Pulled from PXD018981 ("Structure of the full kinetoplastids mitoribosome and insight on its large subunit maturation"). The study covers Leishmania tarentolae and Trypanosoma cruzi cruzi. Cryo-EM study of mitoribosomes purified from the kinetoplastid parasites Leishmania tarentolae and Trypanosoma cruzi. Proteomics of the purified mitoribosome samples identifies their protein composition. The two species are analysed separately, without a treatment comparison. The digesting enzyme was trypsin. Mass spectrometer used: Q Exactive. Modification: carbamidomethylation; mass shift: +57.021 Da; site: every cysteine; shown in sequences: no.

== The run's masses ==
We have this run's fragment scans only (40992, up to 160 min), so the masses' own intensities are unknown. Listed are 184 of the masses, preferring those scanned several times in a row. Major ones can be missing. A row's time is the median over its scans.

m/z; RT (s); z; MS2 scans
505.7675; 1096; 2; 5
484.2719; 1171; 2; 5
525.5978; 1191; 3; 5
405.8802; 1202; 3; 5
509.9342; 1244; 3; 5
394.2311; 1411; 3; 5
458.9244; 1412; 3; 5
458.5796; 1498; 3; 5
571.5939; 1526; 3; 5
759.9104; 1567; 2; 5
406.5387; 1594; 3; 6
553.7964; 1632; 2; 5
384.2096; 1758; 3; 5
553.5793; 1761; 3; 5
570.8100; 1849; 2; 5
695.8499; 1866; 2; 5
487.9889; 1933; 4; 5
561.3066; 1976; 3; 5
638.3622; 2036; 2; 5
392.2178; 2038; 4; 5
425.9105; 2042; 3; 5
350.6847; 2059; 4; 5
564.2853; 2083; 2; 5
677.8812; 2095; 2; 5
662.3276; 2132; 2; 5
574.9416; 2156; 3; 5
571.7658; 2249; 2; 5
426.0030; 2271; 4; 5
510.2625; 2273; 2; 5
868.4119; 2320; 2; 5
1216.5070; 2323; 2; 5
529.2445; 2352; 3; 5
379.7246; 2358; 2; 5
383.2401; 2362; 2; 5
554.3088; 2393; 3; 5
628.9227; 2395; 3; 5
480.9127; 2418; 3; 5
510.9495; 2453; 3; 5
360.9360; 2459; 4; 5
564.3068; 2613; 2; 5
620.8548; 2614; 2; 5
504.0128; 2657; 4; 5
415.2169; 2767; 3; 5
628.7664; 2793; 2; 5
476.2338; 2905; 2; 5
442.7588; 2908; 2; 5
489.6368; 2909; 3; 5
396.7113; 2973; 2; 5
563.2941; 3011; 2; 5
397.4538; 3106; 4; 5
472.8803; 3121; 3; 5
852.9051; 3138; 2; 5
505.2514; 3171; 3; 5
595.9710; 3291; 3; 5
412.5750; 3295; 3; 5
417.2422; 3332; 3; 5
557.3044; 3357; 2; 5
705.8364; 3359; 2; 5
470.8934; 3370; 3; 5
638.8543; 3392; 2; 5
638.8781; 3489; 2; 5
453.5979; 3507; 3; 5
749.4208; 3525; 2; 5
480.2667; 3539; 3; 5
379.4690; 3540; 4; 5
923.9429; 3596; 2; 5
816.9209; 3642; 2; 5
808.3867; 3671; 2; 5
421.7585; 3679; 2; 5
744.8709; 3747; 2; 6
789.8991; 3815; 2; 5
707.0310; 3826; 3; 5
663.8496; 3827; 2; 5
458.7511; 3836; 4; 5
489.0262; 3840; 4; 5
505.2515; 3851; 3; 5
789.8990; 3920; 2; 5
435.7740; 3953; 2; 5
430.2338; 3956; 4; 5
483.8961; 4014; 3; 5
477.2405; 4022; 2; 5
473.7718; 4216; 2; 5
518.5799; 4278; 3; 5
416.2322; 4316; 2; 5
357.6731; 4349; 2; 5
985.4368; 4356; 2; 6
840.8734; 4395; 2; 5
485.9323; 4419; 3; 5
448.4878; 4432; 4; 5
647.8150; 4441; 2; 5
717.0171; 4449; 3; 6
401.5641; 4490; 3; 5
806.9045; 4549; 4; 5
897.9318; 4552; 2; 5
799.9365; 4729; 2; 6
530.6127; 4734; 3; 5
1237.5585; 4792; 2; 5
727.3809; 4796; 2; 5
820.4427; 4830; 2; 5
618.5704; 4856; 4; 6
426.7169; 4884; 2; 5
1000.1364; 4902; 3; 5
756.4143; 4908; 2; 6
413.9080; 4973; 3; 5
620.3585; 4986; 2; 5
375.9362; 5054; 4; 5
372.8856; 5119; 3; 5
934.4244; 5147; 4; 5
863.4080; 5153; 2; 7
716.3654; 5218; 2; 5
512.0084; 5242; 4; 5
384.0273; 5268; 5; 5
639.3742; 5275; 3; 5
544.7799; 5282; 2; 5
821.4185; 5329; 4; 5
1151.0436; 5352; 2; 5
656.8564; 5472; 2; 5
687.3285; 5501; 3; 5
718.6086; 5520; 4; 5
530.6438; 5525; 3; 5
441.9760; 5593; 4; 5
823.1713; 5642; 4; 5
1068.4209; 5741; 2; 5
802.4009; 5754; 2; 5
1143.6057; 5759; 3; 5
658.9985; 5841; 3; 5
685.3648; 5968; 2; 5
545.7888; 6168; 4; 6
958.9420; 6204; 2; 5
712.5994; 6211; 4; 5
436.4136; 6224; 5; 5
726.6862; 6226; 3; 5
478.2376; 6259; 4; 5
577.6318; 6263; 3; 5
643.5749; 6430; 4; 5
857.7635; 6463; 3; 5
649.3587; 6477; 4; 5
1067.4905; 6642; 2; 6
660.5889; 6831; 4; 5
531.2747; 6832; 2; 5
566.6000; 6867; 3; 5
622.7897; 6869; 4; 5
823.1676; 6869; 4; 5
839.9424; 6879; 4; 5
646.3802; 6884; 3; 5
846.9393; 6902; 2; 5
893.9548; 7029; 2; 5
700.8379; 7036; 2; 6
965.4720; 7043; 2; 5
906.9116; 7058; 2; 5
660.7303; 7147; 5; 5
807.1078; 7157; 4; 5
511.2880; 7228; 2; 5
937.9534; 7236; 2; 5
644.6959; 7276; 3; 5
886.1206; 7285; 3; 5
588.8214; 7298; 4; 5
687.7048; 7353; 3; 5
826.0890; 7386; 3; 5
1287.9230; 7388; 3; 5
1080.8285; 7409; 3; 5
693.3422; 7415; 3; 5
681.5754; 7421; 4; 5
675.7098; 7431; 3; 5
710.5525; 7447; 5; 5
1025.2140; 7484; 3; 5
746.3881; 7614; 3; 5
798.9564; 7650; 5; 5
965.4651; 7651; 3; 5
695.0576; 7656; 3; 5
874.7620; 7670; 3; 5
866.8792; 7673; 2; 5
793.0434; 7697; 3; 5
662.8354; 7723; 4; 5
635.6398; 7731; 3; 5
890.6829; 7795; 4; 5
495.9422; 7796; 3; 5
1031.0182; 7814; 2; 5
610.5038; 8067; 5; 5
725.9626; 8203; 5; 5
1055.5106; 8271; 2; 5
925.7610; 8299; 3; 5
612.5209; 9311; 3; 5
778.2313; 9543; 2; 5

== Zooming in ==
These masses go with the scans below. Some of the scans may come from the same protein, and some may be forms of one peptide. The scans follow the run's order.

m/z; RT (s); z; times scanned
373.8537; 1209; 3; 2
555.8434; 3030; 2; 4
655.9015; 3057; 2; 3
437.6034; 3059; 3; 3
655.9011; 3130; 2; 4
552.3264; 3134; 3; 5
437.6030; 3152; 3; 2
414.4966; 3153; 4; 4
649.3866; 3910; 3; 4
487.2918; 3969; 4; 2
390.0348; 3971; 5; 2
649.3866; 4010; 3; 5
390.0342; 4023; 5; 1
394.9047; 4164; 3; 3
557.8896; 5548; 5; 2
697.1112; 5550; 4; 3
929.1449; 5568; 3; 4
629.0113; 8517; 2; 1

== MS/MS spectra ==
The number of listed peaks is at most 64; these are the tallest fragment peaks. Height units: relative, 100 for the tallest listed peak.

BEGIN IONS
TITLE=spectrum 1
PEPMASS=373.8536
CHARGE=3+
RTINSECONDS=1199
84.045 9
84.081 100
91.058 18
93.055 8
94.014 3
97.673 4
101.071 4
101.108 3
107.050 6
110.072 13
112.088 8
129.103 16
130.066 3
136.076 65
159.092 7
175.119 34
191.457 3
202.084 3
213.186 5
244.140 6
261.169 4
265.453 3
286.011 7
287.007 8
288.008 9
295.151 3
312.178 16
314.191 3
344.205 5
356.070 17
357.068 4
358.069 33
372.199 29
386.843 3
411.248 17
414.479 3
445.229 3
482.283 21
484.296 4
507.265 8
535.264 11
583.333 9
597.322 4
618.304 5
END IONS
Fragment assignments: none made
Candidates, best first: not identified

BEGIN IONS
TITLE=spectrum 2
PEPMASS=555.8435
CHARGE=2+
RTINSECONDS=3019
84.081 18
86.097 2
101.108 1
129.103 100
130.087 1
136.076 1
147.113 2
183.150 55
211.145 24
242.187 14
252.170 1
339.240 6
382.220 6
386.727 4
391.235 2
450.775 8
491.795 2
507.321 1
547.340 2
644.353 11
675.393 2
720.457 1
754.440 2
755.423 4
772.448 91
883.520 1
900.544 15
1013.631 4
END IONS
Fragment assignments:
147.113,y1 +K
391.235,y3 +PF
547.340,y4 +R
675.393,y5 +Q
772.448,y6 +P
386.727,y6++
900.544,y7 +K
450.775,y7++
1013.631,y8 +L
507.321,y8++
211.145,b2 +PL
339.240,b3 +K
720.457,b6 +PQR
129.103,y1-H2O
130.087,y1-NH3
755.423,y6-NH3
883.520,y7-NH3
183.150,a2
242.187,internal LK
382.220,internal PQR
84.081,imm K-NH3
86.097,imm L/I
101.108,imm K
Candidates, best first:
* PLKPQRPFK, probability 99%
From: pyruvate dehydrogenase (acetyl-transferring) (LtaPh_1813400, A0A640KF87)

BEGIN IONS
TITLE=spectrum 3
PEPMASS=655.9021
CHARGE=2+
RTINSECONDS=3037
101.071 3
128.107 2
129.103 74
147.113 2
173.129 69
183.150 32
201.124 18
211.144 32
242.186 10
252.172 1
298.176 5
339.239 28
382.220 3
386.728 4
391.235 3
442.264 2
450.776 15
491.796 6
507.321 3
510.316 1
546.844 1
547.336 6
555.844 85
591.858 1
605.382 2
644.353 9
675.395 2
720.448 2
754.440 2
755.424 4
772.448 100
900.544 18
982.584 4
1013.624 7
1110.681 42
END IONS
Against scan 2, this peptide measures about 200.12 Da heavier. The peaks in common include that scan's y4, y5, y6, y6++, y7, y7++, y8 and y8++.
Fragment assignments:
147.113,y1 +K
391.235,y3 +PF
547.336,y4 +R
675.395,y5 +Q
772.448,y6 +P
386.728,y6++
900.544,y7 +K
450.776,y7++
1013.624,y8 +L
507.321,y8++
1110.681,y9 +P
555.844,y9++
605.382,y10++ +V
201.124,b2 +TV
298.176,b3 +P
129.103,y1-H2O
755.424,y6-NH3
442.264,y7-NH3++
173.129,a2
183.150,internal PL-CO
211.144,internal PL
242.186,internal LK
339.239,internal PLK
382.220,internal PQR
510.316,internal KPQR
101.071,imm Q
Candidates, best first:
* TVPLKPQRPFK, probability 99%
From: pyruvate dehydrogenase (acetyl-transferring) (LtaPh_1813400, A0A640KF87)

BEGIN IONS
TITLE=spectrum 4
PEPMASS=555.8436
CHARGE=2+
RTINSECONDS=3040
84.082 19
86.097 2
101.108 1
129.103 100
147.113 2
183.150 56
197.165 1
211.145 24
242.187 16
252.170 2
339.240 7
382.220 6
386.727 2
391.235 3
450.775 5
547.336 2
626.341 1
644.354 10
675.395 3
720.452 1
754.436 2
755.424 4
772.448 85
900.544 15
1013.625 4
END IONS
Same precursor as scan 2 and at about the same time. Recurring here: that scan's y3, y4, y5, y6, y6++, y7, y7++ and y8.
Fragment assignments:
147.113,y1 +K
391.235,y3 +PF
547.336,y4 +R
675.395,y5 +Q
772.448,y6 +P
386.727,y6++
900.544,y7 +K
450.775,y7++
1013.625,y8 +L
211.145,b2 +PL
339.240,b3 +K
720.452,b6 +PQR
129.103,y1-H2O
755.424,y6-NH3
183.150,a2
242.187,internal LK
382.220,internal PQR
626.341,internal PQRPF
84.082,imm K-NH3
86.097,imm L/I
101.108,imm K
Candidates, best first:
* PLKPQRPFK, probability 99%
From: pyruvate dehydrogenase (acetyl-transferring) (LtaPh_1813400, A0A640KF87)

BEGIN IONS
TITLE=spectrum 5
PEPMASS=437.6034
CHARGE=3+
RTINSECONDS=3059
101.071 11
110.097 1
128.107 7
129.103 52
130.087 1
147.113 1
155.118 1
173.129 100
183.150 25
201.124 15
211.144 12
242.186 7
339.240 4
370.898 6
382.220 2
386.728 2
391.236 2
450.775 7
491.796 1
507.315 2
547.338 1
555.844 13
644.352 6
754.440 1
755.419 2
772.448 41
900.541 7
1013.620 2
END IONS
Same neutral mass as scan 3, in a different charge state and at about the same time. Shared peaks include scan 3's y4, y6, y6++, y7, y7++, y8, y8++ and y9++.
Fragment assignments:
147.113,y1 +K
391.236,y3 +PF
547.338,y4 +R
772.448,y6 +PQ
386.728,y6++
900.541,y7 +K
450.775,y7++
1013.620,y8 +L
507.315,y8++
555.844,y9++ +P
370.898,y9+++
201.124,b2 +TV
129.103,y1-H2O
130.087,y1-NH3
755.419,y6-NH3
173.129,a2
183.150,internal PL-CO
211.144,internal PL
242.186,internal LK
339.240,internal PLK
382.220,internal PQR
101.071,imm Q
Candidates, best first:
* TVPLKPQRPFK, probability 99%
From: pyruvate dehydrogenase (acetyl-transferring) (LtaPh_1813400, A0A640KF87)

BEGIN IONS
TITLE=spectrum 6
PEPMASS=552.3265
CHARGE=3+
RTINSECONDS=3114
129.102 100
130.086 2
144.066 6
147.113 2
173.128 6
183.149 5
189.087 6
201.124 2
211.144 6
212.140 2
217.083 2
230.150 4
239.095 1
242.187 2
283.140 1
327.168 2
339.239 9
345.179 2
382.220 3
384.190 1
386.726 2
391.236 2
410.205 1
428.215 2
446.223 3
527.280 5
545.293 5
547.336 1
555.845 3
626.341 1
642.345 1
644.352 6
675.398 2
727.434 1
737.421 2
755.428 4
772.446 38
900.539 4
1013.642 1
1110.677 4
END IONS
Relative to scan 3, this peptide measures about 344.17 Da heavier. Recurring here: scan 3's y4, y5, y6, y6++, y7, y8, y9 and y9++. Shifted by that mass: scan 3's b2 to 545.293 (b5 here), b3 to 642.345 (b6 here).
Fragment assignments:
147.113,y1 +K
391.236,y3 +PF
547.336,y4 +R
675.398,y5 +Q
772.446,y6 +P
386.726,y6++
900.539,y7 +K
1013.642,y8 +L
1110.677,y9 +P
555.845,y9++
217.083,b2 +DT
345.179,b3 +K
446.223,b4 +T
545.293,b5 +V
642.345,b6 +P
755.428,b7 +L
129.102,y1-H2O
130.086,y1-NH3
327.168,b3-H2O
428.215,b4-H2O
527.280,b5-H2O
737.421,b7-H2O
189.087,a2
727.434,a7
339.239,internal PLK
382.220,internal PQR
626.341,internal PQRPF
Candidates, best first:
* DTKTVPLKPQRPFK, probability 99%
From: pyruvate dehydrogenase (acetyl-transferring) (LtaPh_1813400, A0A640KF87)

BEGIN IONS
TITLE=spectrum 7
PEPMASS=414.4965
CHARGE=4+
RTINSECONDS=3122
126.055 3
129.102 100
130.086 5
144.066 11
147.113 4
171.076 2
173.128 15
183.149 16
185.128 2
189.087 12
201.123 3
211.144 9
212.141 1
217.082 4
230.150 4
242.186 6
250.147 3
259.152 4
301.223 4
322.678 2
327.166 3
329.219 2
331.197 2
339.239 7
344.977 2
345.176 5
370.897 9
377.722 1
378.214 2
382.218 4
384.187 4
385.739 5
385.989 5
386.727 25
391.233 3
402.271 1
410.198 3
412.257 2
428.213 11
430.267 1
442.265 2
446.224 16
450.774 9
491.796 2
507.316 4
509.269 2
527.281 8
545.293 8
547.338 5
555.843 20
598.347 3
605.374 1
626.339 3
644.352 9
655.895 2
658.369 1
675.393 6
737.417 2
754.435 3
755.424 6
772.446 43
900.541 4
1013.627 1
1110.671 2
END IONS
The same neutral mass as scan 6, in a different charge state and at about the same time. The peaks in common include scan 6's y4, y5, y6, y6++, y7, y8, y9 and y9++.
Fragment assignments:
147.113,y1 +K
391.233,y3 +PF
547.338,y4 +R
675.393,y5 +Q
772.446,y6 +P
386.727,y6++
900.541,y7 +K
450.774,y7++
1013.627,y8 +L
507.316,y8++
1110.671,y9 +P
555.843,y9++
370.897,y9+++
605.374,y10++ +V
655.895,y11++ +T
385.739,y13++++ +TK
217.082,b2 +DT
345.176,b3 +K
446.224,b4 +T
545.293,b5 +V
755.424,b7 +PL
378.214,b7++
442.265,b8++ +K
129.102,y1-H2O
130.086,y1-NH3
658.369,y5-NH3
327.166,b3-H2O
428.213,b4-H2O
527.281,b5-H2O
737.417,b7-H2O
189.087,a2
173.128,internal TV-CO
183.149,internal PL-CO
201.123,internal TV
211.144,internal PL
212.141,internal TK-H2O
230.150,internal TK
242.186,internal LK
329.219,internal KTV
331.197,internal TKT
339.239,internal PLK
382.218,internal PQR
430.267,internal TKTV
626.339,internal PQRPF
385.989,y13++++ 13C
Candidates, best first:
* DTKTVPLKPQRPFK, probability 99%
From: pyruvate dehydrogenase (acetyl-transferring) (LtaPh_1813400, A0A640KF87)

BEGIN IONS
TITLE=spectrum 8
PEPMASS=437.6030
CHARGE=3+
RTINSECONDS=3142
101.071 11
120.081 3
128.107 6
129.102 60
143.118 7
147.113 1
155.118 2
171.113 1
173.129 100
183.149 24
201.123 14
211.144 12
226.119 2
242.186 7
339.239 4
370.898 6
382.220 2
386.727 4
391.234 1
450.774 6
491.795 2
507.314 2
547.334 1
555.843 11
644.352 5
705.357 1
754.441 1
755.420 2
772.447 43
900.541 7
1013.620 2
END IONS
Same precursor as scan 5. Shared peaks include that scan's y6, y6++, y7, y7++, y8, y8++, y9++ and y9+++.
Fragment assignments:
147.113,y1 +K
391.234,y3 +PF
547.334,y4 +R
772.447,y6 +PQ
386.727,y6++
900.541,y7 +K
450.774,y7++
1013.620,y8 +L
507.314,y8++
555.843,y9++ +P
370.898,y9+++
201.123,b2 +TV
129.102,y1-H2O
755.420,y6-NH3
173.129,a2
183.149,internal PL-CO
211.144,internal PL
226.119,internal PQ
242.186,internal LK
339.239,internal PLK
382.220,internal PQR
101.071,imm Q
120.081,imm F
Candidates, best first:
* TVPLKPQRPFK, probability 99%
From: pyruvate dehydrogenase (acetyl-transferring) (LtaPh_1813400, A0A640KF87)

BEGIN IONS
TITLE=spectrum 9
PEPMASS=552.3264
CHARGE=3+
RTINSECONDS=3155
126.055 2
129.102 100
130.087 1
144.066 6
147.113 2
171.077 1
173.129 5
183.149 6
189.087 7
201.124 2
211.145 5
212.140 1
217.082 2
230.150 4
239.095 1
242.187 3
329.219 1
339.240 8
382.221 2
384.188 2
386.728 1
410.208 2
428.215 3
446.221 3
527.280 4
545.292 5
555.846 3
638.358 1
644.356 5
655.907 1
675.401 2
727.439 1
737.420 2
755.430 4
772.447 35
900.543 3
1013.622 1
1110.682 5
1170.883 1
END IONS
Same precursor as scan 6. Recurring here: scan 6's y1, y5, y6, y6++, y7, y8, y9 and y9++.
Fragment assignments:
147.113,y1 +K
675.401,y5
772.447,y6 +P
386.728,y6++
900.543,y7 +K
1013.622,y8 +L
1110.682,y9 +P
555.846,y9++
655.907,y11++ +TV
217.082,b2 +DT
446.221,b4 +KT
545.292,b5 +V
755.430,b7 +PL
129.102,y1-H2O
130.087,y1-NH3
428.215,b4-H2O
527.280,b5-H2O
737.420,b7-H2O
189.087,a2
727.439,a7
329.219,internal KTV
339.240,internal PLK
382.221,internal PQR
Candidates, best first:
* DTKTVPLKPQRPFK, probability 99%
From: pyruvate dehydrogenase (acetyl-transferring) (LtaPh_1813400, A0A640KF87)

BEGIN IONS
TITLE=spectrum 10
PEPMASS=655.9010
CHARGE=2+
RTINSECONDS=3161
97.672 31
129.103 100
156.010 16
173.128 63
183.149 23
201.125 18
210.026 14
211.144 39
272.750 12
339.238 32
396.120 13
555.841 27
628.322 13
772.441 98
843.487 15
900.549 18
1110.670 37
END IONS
The same neutral mass as scan 8, at another charge and at about the same time. Recurring here: that scan's b2, y6, y7 and y9++.
Fragment assignments:
772.441,y6
900.549,y7 +K
1110.670,y9 +PL
555.841,y9++
201.125,b2 +TV
129.103,y1-H2O
173.128,a2
183.149,internal PL-CO
211.144,internal PL
339.238,internal PLK
Candidates, best first:
* TVPLKPQRPFK, probability 90%
From: pyruvate dehydrogenase (acetyl-transferring) (LtaPh_1813400, A0A640KF87)

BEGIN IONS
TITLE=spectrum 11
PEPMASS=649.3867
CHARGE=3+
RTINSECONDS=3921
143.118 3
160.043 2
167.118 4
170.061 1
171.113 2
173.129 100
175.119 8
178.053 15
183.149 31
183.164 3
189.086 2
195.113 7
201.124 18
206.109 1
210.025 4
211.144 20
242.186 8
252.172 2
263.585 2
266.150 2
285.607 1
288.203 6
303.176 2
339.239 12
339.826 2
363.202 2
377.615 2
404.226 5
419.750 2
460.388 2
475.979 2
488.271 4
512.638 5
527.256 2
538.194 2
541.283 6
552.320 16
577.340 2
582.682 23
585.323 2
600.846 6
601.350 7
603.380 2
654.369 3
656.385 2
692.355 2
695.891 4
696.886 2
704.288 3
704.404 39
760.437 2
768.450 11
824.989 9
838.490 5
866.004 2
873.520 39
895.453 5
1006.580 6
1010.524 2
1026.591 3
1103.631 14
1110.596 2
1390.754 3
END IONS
Relative to scan 3, this peptide measures about 635.35 Da heavier. Recurring here: scan 3's b2. Shifted by that mass, divided by the ion's charge: that scan's y3 to 1026.591 (y9 here), y6++ to 704.404 (y12++ here), y7++ to 768.450 (y13++ here), y8++ to 824.989 (y14++ here), y9++ to 873.520 (y15++ here).
Fragment assignments:
175.119,y1 +R
303.176,y3 +AG
404.226,y4 +T
541.283,y5 +H
654.369,y6 +L
1026.591,y9 +PFK
704.404,y12++ +PQR
768.450,y13++ +K
824.989,y14++ +L
873.520,y15++ +P
582.682,y15+++
201.124,b2 +TV
695.891,y12-NH3++
173.129,a2
183.149,internal PL-CO
211.144,internal PL
242.186,internal LK
339.239,internal PLK
Candidates, best first:
* TVPLKPQRPFKLHTAGR, probability 99%
From: pyruvate dehydrogenase (acetyl-transferring) (LtaPh_1813400, A0A640KF87)

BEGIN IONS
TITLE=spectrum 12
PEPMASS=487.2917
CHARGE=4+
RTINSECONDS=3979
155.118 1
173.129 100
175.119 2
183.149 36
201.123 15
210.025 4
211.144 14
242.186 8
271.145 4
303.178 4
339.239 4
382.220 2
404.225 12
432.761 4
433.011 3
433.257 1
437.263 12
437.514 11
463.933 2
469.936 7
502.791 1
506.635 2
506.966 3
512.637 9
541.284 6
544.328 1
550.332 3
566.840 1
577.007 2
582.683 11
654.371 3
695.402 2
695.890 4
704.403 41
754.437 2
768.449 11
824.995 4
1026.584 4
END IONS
The same neutral mass as scan 11, at another charge. Recurring here: scan 11's y4, y5, y6, y9, y12++, y13++, y14++ and y15+++.
Fragment assignments:
175.119,y1 +R
303.178,y3 +AG
404.225,y4 +T
541.284,y5 +H
271.145,y5++
654.371,y6 +L
1026.584,y9 +PFK
704.403,y12++ +PQR
469.936,y12+++
768.449,y13++ +K
512.637,y13+++
824.995,y14++ +L
550.332,y14+++
582.683,y15+++ +P
437.263,y15++++
201.123,b2 +TV
695.402,y12-H2O++
695.890,y12-NH3++
173.129,a2
183.149,internal PL-CO
211.144,internal PL
242.186,internal LK
339.239,internal PLK
382.220,internal PQR
754.437,internal PQRPFK
437.514,y15++++ 13C
Candidates, best first:
* TVPLKPQRPFKLHTAGR, probability 99%
From: pyruvate dehydrogenase (acetyl-transferring) (LtaPh_1813400, A0A640KF87)

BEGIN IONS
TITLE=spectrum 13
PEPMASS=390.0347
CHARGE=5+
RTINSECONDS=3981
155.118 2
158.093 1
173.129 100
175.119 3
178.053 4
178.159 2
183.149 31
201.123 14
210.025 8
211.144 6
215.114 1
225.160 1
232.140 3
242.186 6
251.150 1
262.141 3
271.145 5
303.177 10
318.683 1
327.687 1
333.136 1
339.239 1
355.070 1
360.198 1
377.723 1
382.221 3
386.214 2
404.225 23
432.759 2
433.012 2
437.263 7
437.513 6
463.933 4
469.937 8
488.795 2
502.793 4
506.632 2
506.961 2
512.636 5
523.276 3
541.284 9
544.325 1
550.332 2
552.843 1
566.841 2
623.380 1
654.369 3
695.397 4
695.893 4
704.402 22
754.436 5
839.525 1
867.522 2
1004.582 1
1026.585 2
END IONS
The same neutral mass as scan 12, at another charge and at about the same time. Recurring here: that scan's y5, y5++, y6, y9, y12++, y12+++, y13+++ and y14+++.
Fragment assignments:
175.119,y1 +R
232.140,y2 +G
303.177,y3 +A
404.225,y4 +T
541.284,y5 +H
271.145,y5++
654.369,y6 +L
327.687,y6++
1026.585,y9 +PFK
704.402,y12++ +PQR
469.937,y12+++
512.636,y13+++ +K
550.332,y14+++ +L
201.123,b2 +TV
158.093,y1-NH3
215.114,y2-NH3
386.214,y4-H2O
523.276,y5-H2O
262.141,y5-H2O++
318.683,y6-H2O++
695.397,y12-H2O++
695.893,y12-NH3++
173.129,a2
183.149,internal PL-CO
211.144,internal PL
242.186,internal LK
251.150,internal LH
339.239,internal PLK
382.221,internal PQR
754.436,internal PQRPFK
Candidates, best first:
* TVPLKPQRPFKLHTAGR, probability 99%
From: pyruvate dehydrogenase (acetyl-transferring) (LtaPh_1813400, A0A640KF87)

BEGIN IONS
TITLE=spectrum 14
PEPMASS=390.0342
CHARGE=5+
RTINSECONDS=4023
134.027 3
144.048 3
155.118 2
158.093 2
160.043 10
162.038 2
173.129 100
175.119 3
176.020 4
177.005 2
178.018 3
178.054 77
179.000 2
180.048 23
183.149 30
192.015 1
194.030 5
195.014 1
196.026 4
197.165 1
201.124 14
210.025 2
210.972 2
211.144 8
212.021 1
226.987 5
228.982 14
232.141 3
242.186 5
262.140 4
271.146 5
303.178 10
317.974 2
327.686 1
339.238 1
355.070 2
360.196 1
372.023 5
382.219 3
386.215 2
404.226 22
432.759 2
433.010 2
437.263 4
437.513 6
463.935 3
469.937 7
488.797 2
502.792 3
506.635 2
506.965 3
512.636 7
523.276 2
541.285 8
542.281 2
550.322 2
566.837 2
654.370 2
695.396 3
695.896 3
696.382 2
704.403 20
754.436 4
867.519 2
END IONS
Same precursor as scan 13. Shared peaks include scan 13's y4, y5, y5++, y6, y6++, y12++, y12+++ and y13+++.
Fragment assignments:
175.119,y1 +R
232.141,y2 +G
303.178,y3 +A
404.226,y4 +T
541.285,y5 +H
271.146,y5++
654.370,y6 +L
327.686,y6++
704.403,y12++
469.937,y12+++
512.636,y13+++ +K
201.124,b2 +TV
158.093,y1-NH3
386.215,y4-H2O
523.276,y5-H2O
262.140,y5-H2O++
695.396,y12-H2O++
695.896,y12-NH3++
173.129,a2
183.149,internal PL-CO
211.144,internal PL
242.186,internal LK
339.238,internal PLK
382.219,internal PQR
754.436,internal PQRPFK
Candidates, best first:
* TVPLKPQRPFKLHTAGR, probability 99%
From: pyruvate dehydrogenase (acetyl-transferring) (LtaPh_1813400, A0A640KF87)

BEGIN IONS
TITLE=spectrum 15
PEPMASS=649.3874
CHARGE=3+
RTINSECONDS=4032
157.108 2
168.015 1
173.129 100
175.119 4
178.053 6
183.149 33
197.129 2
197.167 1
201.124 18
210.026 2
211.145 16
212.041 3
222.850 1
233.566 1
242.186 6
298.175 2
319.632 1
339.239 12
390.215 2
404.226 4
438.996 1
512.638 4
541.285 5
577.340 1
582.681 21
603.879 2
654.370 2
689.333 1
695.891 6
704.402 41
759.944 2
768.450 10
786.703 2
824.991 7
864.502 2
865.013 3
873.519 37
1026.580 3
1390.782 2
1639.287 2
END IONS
Same precursor as scan 11, but 2 min later. Recurring here: that scan's y5, y6, y9, y12++, y13++, y14++, y15++ and y15+++.
Fragment assignments:
175.119,y1 +R
404.226,y4 +TAG
541.285,y5 +H
654.370,y6 +L
1026.580,y9 +PFK
704.402,y12++ +PQR
768.450,y13++ +K
824.991,y14++ +L
873.519,y15++ +P
582.681,y15+++
201.124,b2 +TV
298.175,b3 +P
157.108,y1-H2O
1390.782,y12-NH3
695.891,y12-NH3++
759.944,y13-NH3++
865.013,y15-NH3++
173.129,a2
183.149,internal PL-CO
197.129,internal VP
211.145,internal PL
242.186,internal LK
339.239,internal PLK
Candidates, best first:
* TVPLKPQRPFKLHTAGR, probability 99%
From: pyruvate dehydrogenase (acetyl-transferring) (LtaPh_1813400, A0A640KF87)

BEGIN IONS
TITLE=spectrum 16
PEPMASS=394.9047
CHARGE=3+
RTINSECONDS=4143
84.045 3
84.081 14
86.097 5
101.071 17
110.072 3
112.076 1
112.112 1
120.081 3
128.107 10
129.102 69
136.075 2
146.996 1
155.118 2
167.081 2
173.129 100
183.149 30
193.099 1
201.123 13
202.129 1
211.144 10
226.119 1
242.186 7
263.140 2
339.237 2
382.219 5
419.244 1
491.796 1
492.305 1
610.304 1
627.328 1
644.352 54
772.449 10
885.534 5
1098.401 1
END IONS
Against scan 8, the neutral mass is about 128.09 Da lighter. Recurring here: scan 8's b2. Moved by the same mass: scan 8's y3 to 263.140 (y2 here), y4 to 419.244 (y3 here), y6 to 644.352 (y5 here), y7 to 772.449 (y6 here), y8 to 885.534 (y7 here).
Fragment assignments:
263.140,y2 +PF
419.244,y3 +R
644.352,y5 +PQ
772.449,y6 +K
885.534,y7 +L
491.796,y8++ +P
201.123,b2 +TV
627.328,y5-NH3
173.129,a2
183.149,internal PL-CO
211.144,internal PL
226.119,internal PQ
242.186,internal LK
339.237,internal PLK
382.219,internal PQR
84.045,imm Q-NH3
84.081,imm K-NH3
86.097,imm L/I
101.071,imm Q
120.081,imm F
Candidates, best first:
* TVPLKPQRPF, probability 99%
From: pyruvate dehydrogenase (acetyl-transferring) (LtaPh_1813400, A0A640KF87)

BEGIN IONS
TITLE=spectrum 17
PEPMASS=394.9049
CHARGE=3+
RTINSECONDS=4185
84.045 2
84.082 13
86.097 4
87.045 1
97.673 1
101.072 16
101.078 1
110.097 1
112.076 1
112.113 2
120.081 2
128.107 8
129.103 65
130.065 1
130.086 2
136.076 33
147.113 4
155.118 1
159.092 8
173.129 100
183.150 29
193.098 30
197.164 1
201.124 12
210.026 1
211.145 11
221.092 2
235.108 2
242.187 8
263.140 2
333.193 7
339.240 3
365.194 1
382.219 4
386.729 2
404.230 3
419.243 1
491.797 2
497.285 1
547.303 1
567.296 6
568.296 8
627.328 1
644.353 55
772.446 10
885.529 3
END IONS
The same precursor as scan 16. Recurring here: that scan's b2, y2, y3, y5, y6, y7 and y8++.
Fragment assignments:
263.140,y2 +PF
419.243,y3 +R
547.303,y4 +Q
644.353,y5 +P
772.446,y6 +K
386.729,y6++
885.529,y7 +L
491.797,y8++ +P
201.124,b2 +TV
627.328,y5-NH3
173.129,a2
183.150,internal PL-CO
211.145,internal PL
242.187,internal LK
339.240,internal PLK
382.219,internal PQR
84.045,imm Q-NH3
84.082,imm K-NH3
86.097,imm L/I
101.072,imm Q
120.081,imm F
Candidates, best first:
* TVPLKPQRPF, probability 99%
From: pyruvate dehydrogenase (acetyl-transferring) (LtaPh_1813400, A0A640KF87)

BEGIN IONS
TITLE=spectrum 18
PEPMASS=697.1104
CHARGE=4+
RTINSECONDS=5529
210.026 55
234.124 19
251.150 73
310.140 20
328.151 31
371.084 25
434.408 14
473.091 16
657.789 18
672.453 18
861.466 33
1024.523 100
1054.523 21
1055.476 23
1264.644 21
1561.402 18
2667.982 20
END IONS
Fragment assignments:
861.466,y7
1024.523,y8 +Y
251.150,b2 +LH
1264.644,b12
310.140,internal PTE-H2O
328.151,internal PTE
Candidates, best first:
* LHTAGRTDMAPLPTEAVYDTEQLKK, probability 60%
From: pyruvate dehydrogenase (acetyl-transferring) (LtaPh_1813400, A0A640KF87), if the peptide is right

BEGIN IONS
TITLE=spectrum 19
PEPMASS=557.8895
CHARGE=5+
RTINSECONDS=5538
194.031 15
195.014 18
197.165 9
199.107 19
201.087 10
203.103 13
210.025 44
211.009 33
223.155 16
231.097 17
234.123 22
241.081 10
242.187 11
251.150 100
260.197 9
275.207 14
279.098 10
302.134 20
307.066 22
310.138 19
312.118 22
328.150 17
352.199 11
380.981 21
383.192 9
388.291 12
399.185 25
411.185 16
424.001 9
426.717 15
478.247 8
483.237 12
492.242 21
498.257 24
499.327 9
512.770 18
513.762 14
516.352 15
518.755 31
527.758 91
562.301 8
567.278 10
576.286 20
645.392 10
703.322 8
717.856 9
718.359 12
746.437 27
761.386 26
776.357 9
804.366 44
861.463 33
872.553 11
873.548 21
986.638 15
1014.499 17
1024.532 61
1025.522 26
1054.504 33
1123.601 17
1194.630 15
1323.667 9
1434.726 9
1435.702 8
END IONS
Fragment assignments:
275.207,y2 +KK
388.291,y3 +L
516.352,y4 +Q
645.392,y5 +E
746.437,y6 +T
861.463,y7 +D
1024.532,y8 +Y
512.770,y8++
1123.601,y9 +V
562.301,y9++
1194.630,y10 +A
1323.667,y11 +E
761.386,y13++ +PT
251.150,b2 +LH
352.199,b3 +T
426.717,b8++
492.242,b9++ +M
1054.504,b10 +A
527.758,b10++
576.286,b11++ +P
499.327,y4-NH3
483.237,b9-H2O++
518.755,b10-H2O++
567.278,b11-H2O++
223.155,a2
199.107,internal PT
201.087,internal EA
203.103,internal TE-CO
231.097,internal TE
242.187,internal LK
279.098,internal YD
302.134,internal TEA
310.138,internal PTE-H2O
328.150,internal PTE
399.185,internal PTEA
498.257,internal PTEAV
Candidates, best first:
* LHTAGRTDMAPLPTEAVYDTEQLKK, probability 99%
From: pyruvate dehydrogenase (acetyl-transferring) (LtaPh_1813400, A0A640KF87)

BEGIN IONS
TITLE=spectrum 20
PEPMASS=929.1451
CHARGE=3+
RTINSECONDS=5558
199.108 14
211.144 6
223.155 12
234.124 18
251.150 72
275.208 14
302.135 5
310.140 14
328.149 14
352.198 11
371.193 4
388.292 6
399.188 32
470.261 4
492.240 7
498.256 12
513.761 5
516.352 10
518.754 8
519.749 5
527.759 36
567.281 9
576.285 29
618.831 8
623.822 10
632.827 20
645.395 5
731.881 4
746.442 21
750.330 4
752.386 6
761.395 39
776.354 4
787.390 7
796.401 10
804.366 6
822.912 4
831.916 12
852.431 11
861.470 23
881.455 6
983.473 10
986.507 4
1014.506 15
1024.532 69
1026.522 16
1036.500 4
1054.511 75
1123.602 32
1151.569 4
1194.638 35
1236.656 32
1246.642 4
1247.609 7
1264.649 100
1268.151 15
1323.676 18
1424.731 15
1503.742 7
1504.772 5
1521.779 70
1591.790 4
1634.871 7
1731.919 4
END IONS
The same neutral mass as scan 19, in a different charge state and at about the same time. Recurring here: scan 19's y5, y6, y7, y8, y9, y10, y11 and y13++.
Fragment assignments:
275.208,y2 +KK
388.292,y3 +L
516.352,y4 +Q
645.395,y5 +E
746.442,y6 +T
861.470,y7 +D
1024.532,y8 +Y
1123.602,y9 +V
1194.638,y10 +A
1323.676,y11 +E
1424.731,y12 +T
1521.779,y13 +P
761.395,y13++
1634.871,y14 +L
1731.919,y15 +P
1268.151,y23++
251.150,b2 +LH
352.198,b3 +T
852.431,b8
983.473,b9 +M
492.240,b9++
1054.511,b10 +A
527.759,b10++
1151.569,b11 +P
576.285,b11++
1264.649,b12 +L
632.827,b12++
731.881,b14++ +PT
1591.790,b15 +E
796.401,b15++
831.916,b16++ +A
881.455,b17++ +V
752.386,y13-H2O++
1036.500,b10-H2O
518.754,b10-H2O++
567.281,b11-H2O++
1246.642,b12-H2O
1247.609,b12-NH3
623.822,b12-H2O++
787.390,b15-H2O++
822.912,b16-H2O++
223.155,a2
1026.522,a10
1236.656,a12
199.108,internal PT
211.144,internal PL
302.135,internal TEA
310.140,internal PTE-H2O
328.149,internal PTE
371.193,internal EQL
399.188,internal PTEA
498.256,internal PTEAV
Candidates, best first:
* LHTAGRTDMAPLPTEAVYDTEQLKK, probability 99%
From: pyruvate dehydrogenase (acetyl-transferring) (LtaPh_1813400, A0A640KF87)

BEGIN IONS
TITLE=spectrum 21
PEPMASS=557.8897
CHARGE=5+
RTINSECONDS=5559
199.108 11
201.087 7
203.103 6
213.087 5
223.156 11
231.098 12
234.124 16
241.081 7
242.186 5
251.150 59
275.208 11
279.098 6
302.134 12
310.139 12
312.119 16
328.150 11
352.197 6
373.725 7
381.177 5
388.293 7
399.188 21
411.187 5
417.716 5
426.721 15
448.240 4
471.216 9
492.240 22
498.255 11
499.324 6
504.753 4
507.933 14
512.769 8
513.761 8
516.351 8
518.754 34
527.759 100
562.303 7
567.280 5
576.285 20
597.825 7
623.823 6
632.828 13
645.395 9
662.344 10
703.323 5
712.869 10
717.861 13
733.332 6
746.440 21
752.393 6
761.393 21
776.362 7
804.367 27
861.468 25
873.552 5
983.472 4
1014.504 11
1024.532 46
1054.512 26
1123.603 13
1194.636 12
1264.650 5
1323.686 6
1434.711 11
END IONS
Same precursor as scan 19 and at about the same time. Recurring here: scan 19's y7, y8, y8++, y9, y9++, y10, y11 and y13++.
Fragment assignments:
275.208,y2 +KK
388.293,y3 +L
516.351,y4 +Q
645.395,y5 +E
746.440,y6 +T
373.725,y6++
861.468,y7 +D
1024.532,y8 +Y
512.769,y8++
1123.603,y9 +V
562.303,y9++
1194.636,y10 +A
597.825,y10++
1323.686,y11 +E
662.344,y11++
712.869,y12++ +T
761.393,y13++ +P
507.933,y13+++
251.150,b2 +LH
352.197,b3 +T
426.721,b8++
983.472,b9 +M
492.240,b9++
1054.512,b10 +A
527.759,b10++
576.285,b11++ +P
1264.650,b12 +L
632.828,b12++
499.324,y4-NH3
752.393,y13-H2O++
417.716,b8-H2O++
518.754,b10-H2O++
567.280,b11-H2O++
623.823,b12-H2O++
223.156,a2
199.108,internal PT
201.087,internal EA
203.103,internal TE-CO
213.087,internal TE-H2O
231.098,internal TE
242.186,internal LK
279.098,internal YD
302.134,internal TEA
310.139,internal PTE-H2O
328.150,internal PTE
399.188,internal PTEA
498.255,internal PTEAV
Candidates, best first:
* LHTAGRTDMAPLPTEAVYDTEQLKK, probability 99%
From: pyruvate dehydrogenase (acetyl-transferring) (LtaPh_1813400, A0A640KF87)

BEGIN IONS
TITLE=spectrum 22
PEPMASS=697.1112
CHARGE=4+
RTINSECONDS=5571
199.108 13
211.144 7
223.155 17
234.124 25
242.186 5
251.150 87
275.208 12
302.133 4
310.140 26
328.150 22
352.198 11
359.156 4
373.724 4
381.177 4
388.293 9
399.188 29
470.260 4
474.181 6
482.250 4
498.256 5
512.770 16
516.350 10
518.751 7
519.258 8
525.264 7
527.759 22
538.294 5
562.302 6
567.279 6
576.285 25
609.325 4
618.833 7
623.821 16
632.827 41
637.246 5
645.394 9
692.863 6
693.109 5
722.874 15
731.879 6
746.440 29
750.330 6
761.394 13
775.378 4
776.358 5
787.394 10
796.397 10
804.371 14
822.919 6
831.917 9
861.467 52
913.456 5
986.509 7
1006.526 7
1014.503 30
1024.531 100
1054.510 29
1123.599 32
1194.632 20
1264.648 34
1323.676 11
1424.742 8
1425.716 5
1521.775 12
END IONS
Same neutral mass as scan 20, in a different charge state and at about the same time. Recurring here: scan 20's y6, y7, y8, y9, y10, y11, y13 and y13++.
Fragment assignments:
275.208,y2 +KK
388.293,y3 +L
516.350,y4 +Q
645.394,y5 +E
746.440,y6 +T
373.724,y6++
861.467,y7 +D
1024.531,y8 +Y
512.770,y8++
1123.599,y9 +V
562.302,y9++
1194.632,y10 +A
1323.676,y11 +E
1521.775,y13 +PT
761.394,y13++
251.150,b2 +LH
352.198,b3 +T
1054.510,b10
527.759,b10++
576.285,b11++ +P
1264.648,b12 +L
632.827,b12++
731.879,b14++ +PT
796.397,b15++ +E
831.917,b16++ +A
1006.526,y8-H2O
518.751,b10-H2O++
567.279,b11-H2O++
623.821,b12-H2O++
722.874,b14-H2O++
787.394,b15-H2O++
822.919,b16-H2O++
223.155,a2
199.108,internal PT
211.144,internal PL
242.186,internal LK
302.133,internal TEA
310.140,internal PTE-H2O
328.150,internal PTE
359.156,internal TEQ
399.188,internal PTEA
474.181,internal DTEQ
498.256,internal PTEAV
609.325,internal PLPTEA
519.258,b10-H2O++ 13C
Candidates, best first:
* LHTAGRTDMAPLPTEAVYDTEQLKK, probability 99%
From: pyruvate dehydrogenase (acetyl-transferring) (LtaPh_1813400, A0A640KF87)

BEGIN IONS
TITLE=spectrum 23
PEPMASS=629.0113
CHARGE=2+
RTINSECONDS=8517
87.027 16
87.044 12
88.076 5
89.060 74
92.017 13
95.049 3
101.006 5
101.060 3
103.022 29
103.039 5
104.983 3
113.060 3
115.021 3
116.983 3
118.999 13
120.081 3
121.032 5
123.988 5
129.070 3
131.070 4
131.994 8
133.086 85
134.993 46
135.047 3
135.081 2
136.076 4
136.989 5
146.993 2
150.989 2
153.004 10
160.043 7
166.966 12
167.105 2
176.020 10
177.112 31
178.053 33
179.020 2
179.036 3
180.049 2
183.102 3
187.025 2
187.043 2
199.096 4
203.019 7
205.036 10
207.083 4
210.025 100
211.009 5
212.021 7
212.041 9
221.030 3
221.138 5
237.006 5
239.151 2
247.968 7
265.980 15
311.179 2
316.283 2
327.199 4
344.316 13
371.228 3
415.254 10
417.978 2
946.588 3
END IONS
Fragment assignments: none made
Candidates, best first: not identified

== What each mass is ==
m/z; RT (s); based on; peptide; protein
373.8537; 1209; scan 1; unknown; -
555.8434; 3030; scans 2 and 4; PLKPQRPFK; pyruvate dehydrogenase (acetyl-transferring) (A0A640KF87)
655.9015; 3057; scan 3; TVPLKPQRPFK; pyruvate dehydrogenase (acetyl-transferring) (A0A640KF87)
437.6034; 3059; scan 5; TVPLKPQRPFK; pyruvate dehydrogenase (acetyl-transferring) (A0A640KF87)
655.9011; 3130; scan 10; TVPLKPQRPFK; pyruvate dehydrogenase (acetyl-transferring) (A0A640KF87)
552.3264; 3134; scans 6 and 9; DTKTVPLKPQRPFK; pyruvate dehydrogenase (acetyl-transferring) (A0A640KF87)
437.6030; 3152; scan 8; TVPLKPQRPFK; pyruvate dehydrogenase (acetyl-transferring) (A0A640KF87)
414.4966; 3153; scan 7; DTKTVPLKPQRPFK; pyruvate dehydrogenase (acetyl-transferring) (A0A640KF87)
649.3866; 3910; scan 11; TVPLKPQRPFKLHTAGR; pyruvate dehydrogenase (acetyl-transferring) (A0A640KF87)
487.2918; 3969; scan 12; TVPLKPQRPFKLHTAGR; pyruvate dehydrogenase (acetyl-transferring) (A0A640KF87)
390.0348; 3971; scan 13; TVPLKPQRPFKLHTAGR; pyruvate dehydrogenase (acetyl-transferring) (A0A640KF87)
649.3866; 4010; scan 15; TVPLKPQRPFKLHTAGR; pyruvate dehydrogenase (acetyl-transferring) (A0A640KF87)
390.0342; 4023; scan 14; TVPLKPQRPFKLHTAGR; pyruvate dehydrogenase (acetyl-transferring) (A0A640KF87)
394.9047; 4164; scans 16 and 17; TVPLKPQRPF; pyruvate dehydrogenase (acetyl-transferring) (A0A640KF87)
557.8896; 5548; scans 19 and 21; LHTAGRTDMAPLPTEAVYDTEQLKK; pyruvate dehydrogenase (acetyl-transferring) (A0A640KF87)
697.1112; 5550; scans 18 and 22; LHTAGRTDMAPLPTEAVYDTEQLKK; pyruvate dehydrogenase (acetyl-transferring) (A0A640KF87)
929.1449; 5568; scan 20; LHTAGRTDMAPLPTEAVYDTEQLKK; pyruvate dehydrogenase (acetyl-transferring) (A0A640KF87)
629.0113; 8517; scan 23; unknown; -

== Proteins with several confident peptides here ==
- Scans 2, 3, 4, 5, 6, 7, 8, 9, 10, 11, 12, 13, 14, 15, 16, 17, 19, 20, 21 and 22: 6 peptides of pyruvate dehydrogenase (acetyl-transferring) (LtaPh_1813400, A0A640KF87). These scans cover residues 11-49 of its 378 residues. Scan 18 may belong here too.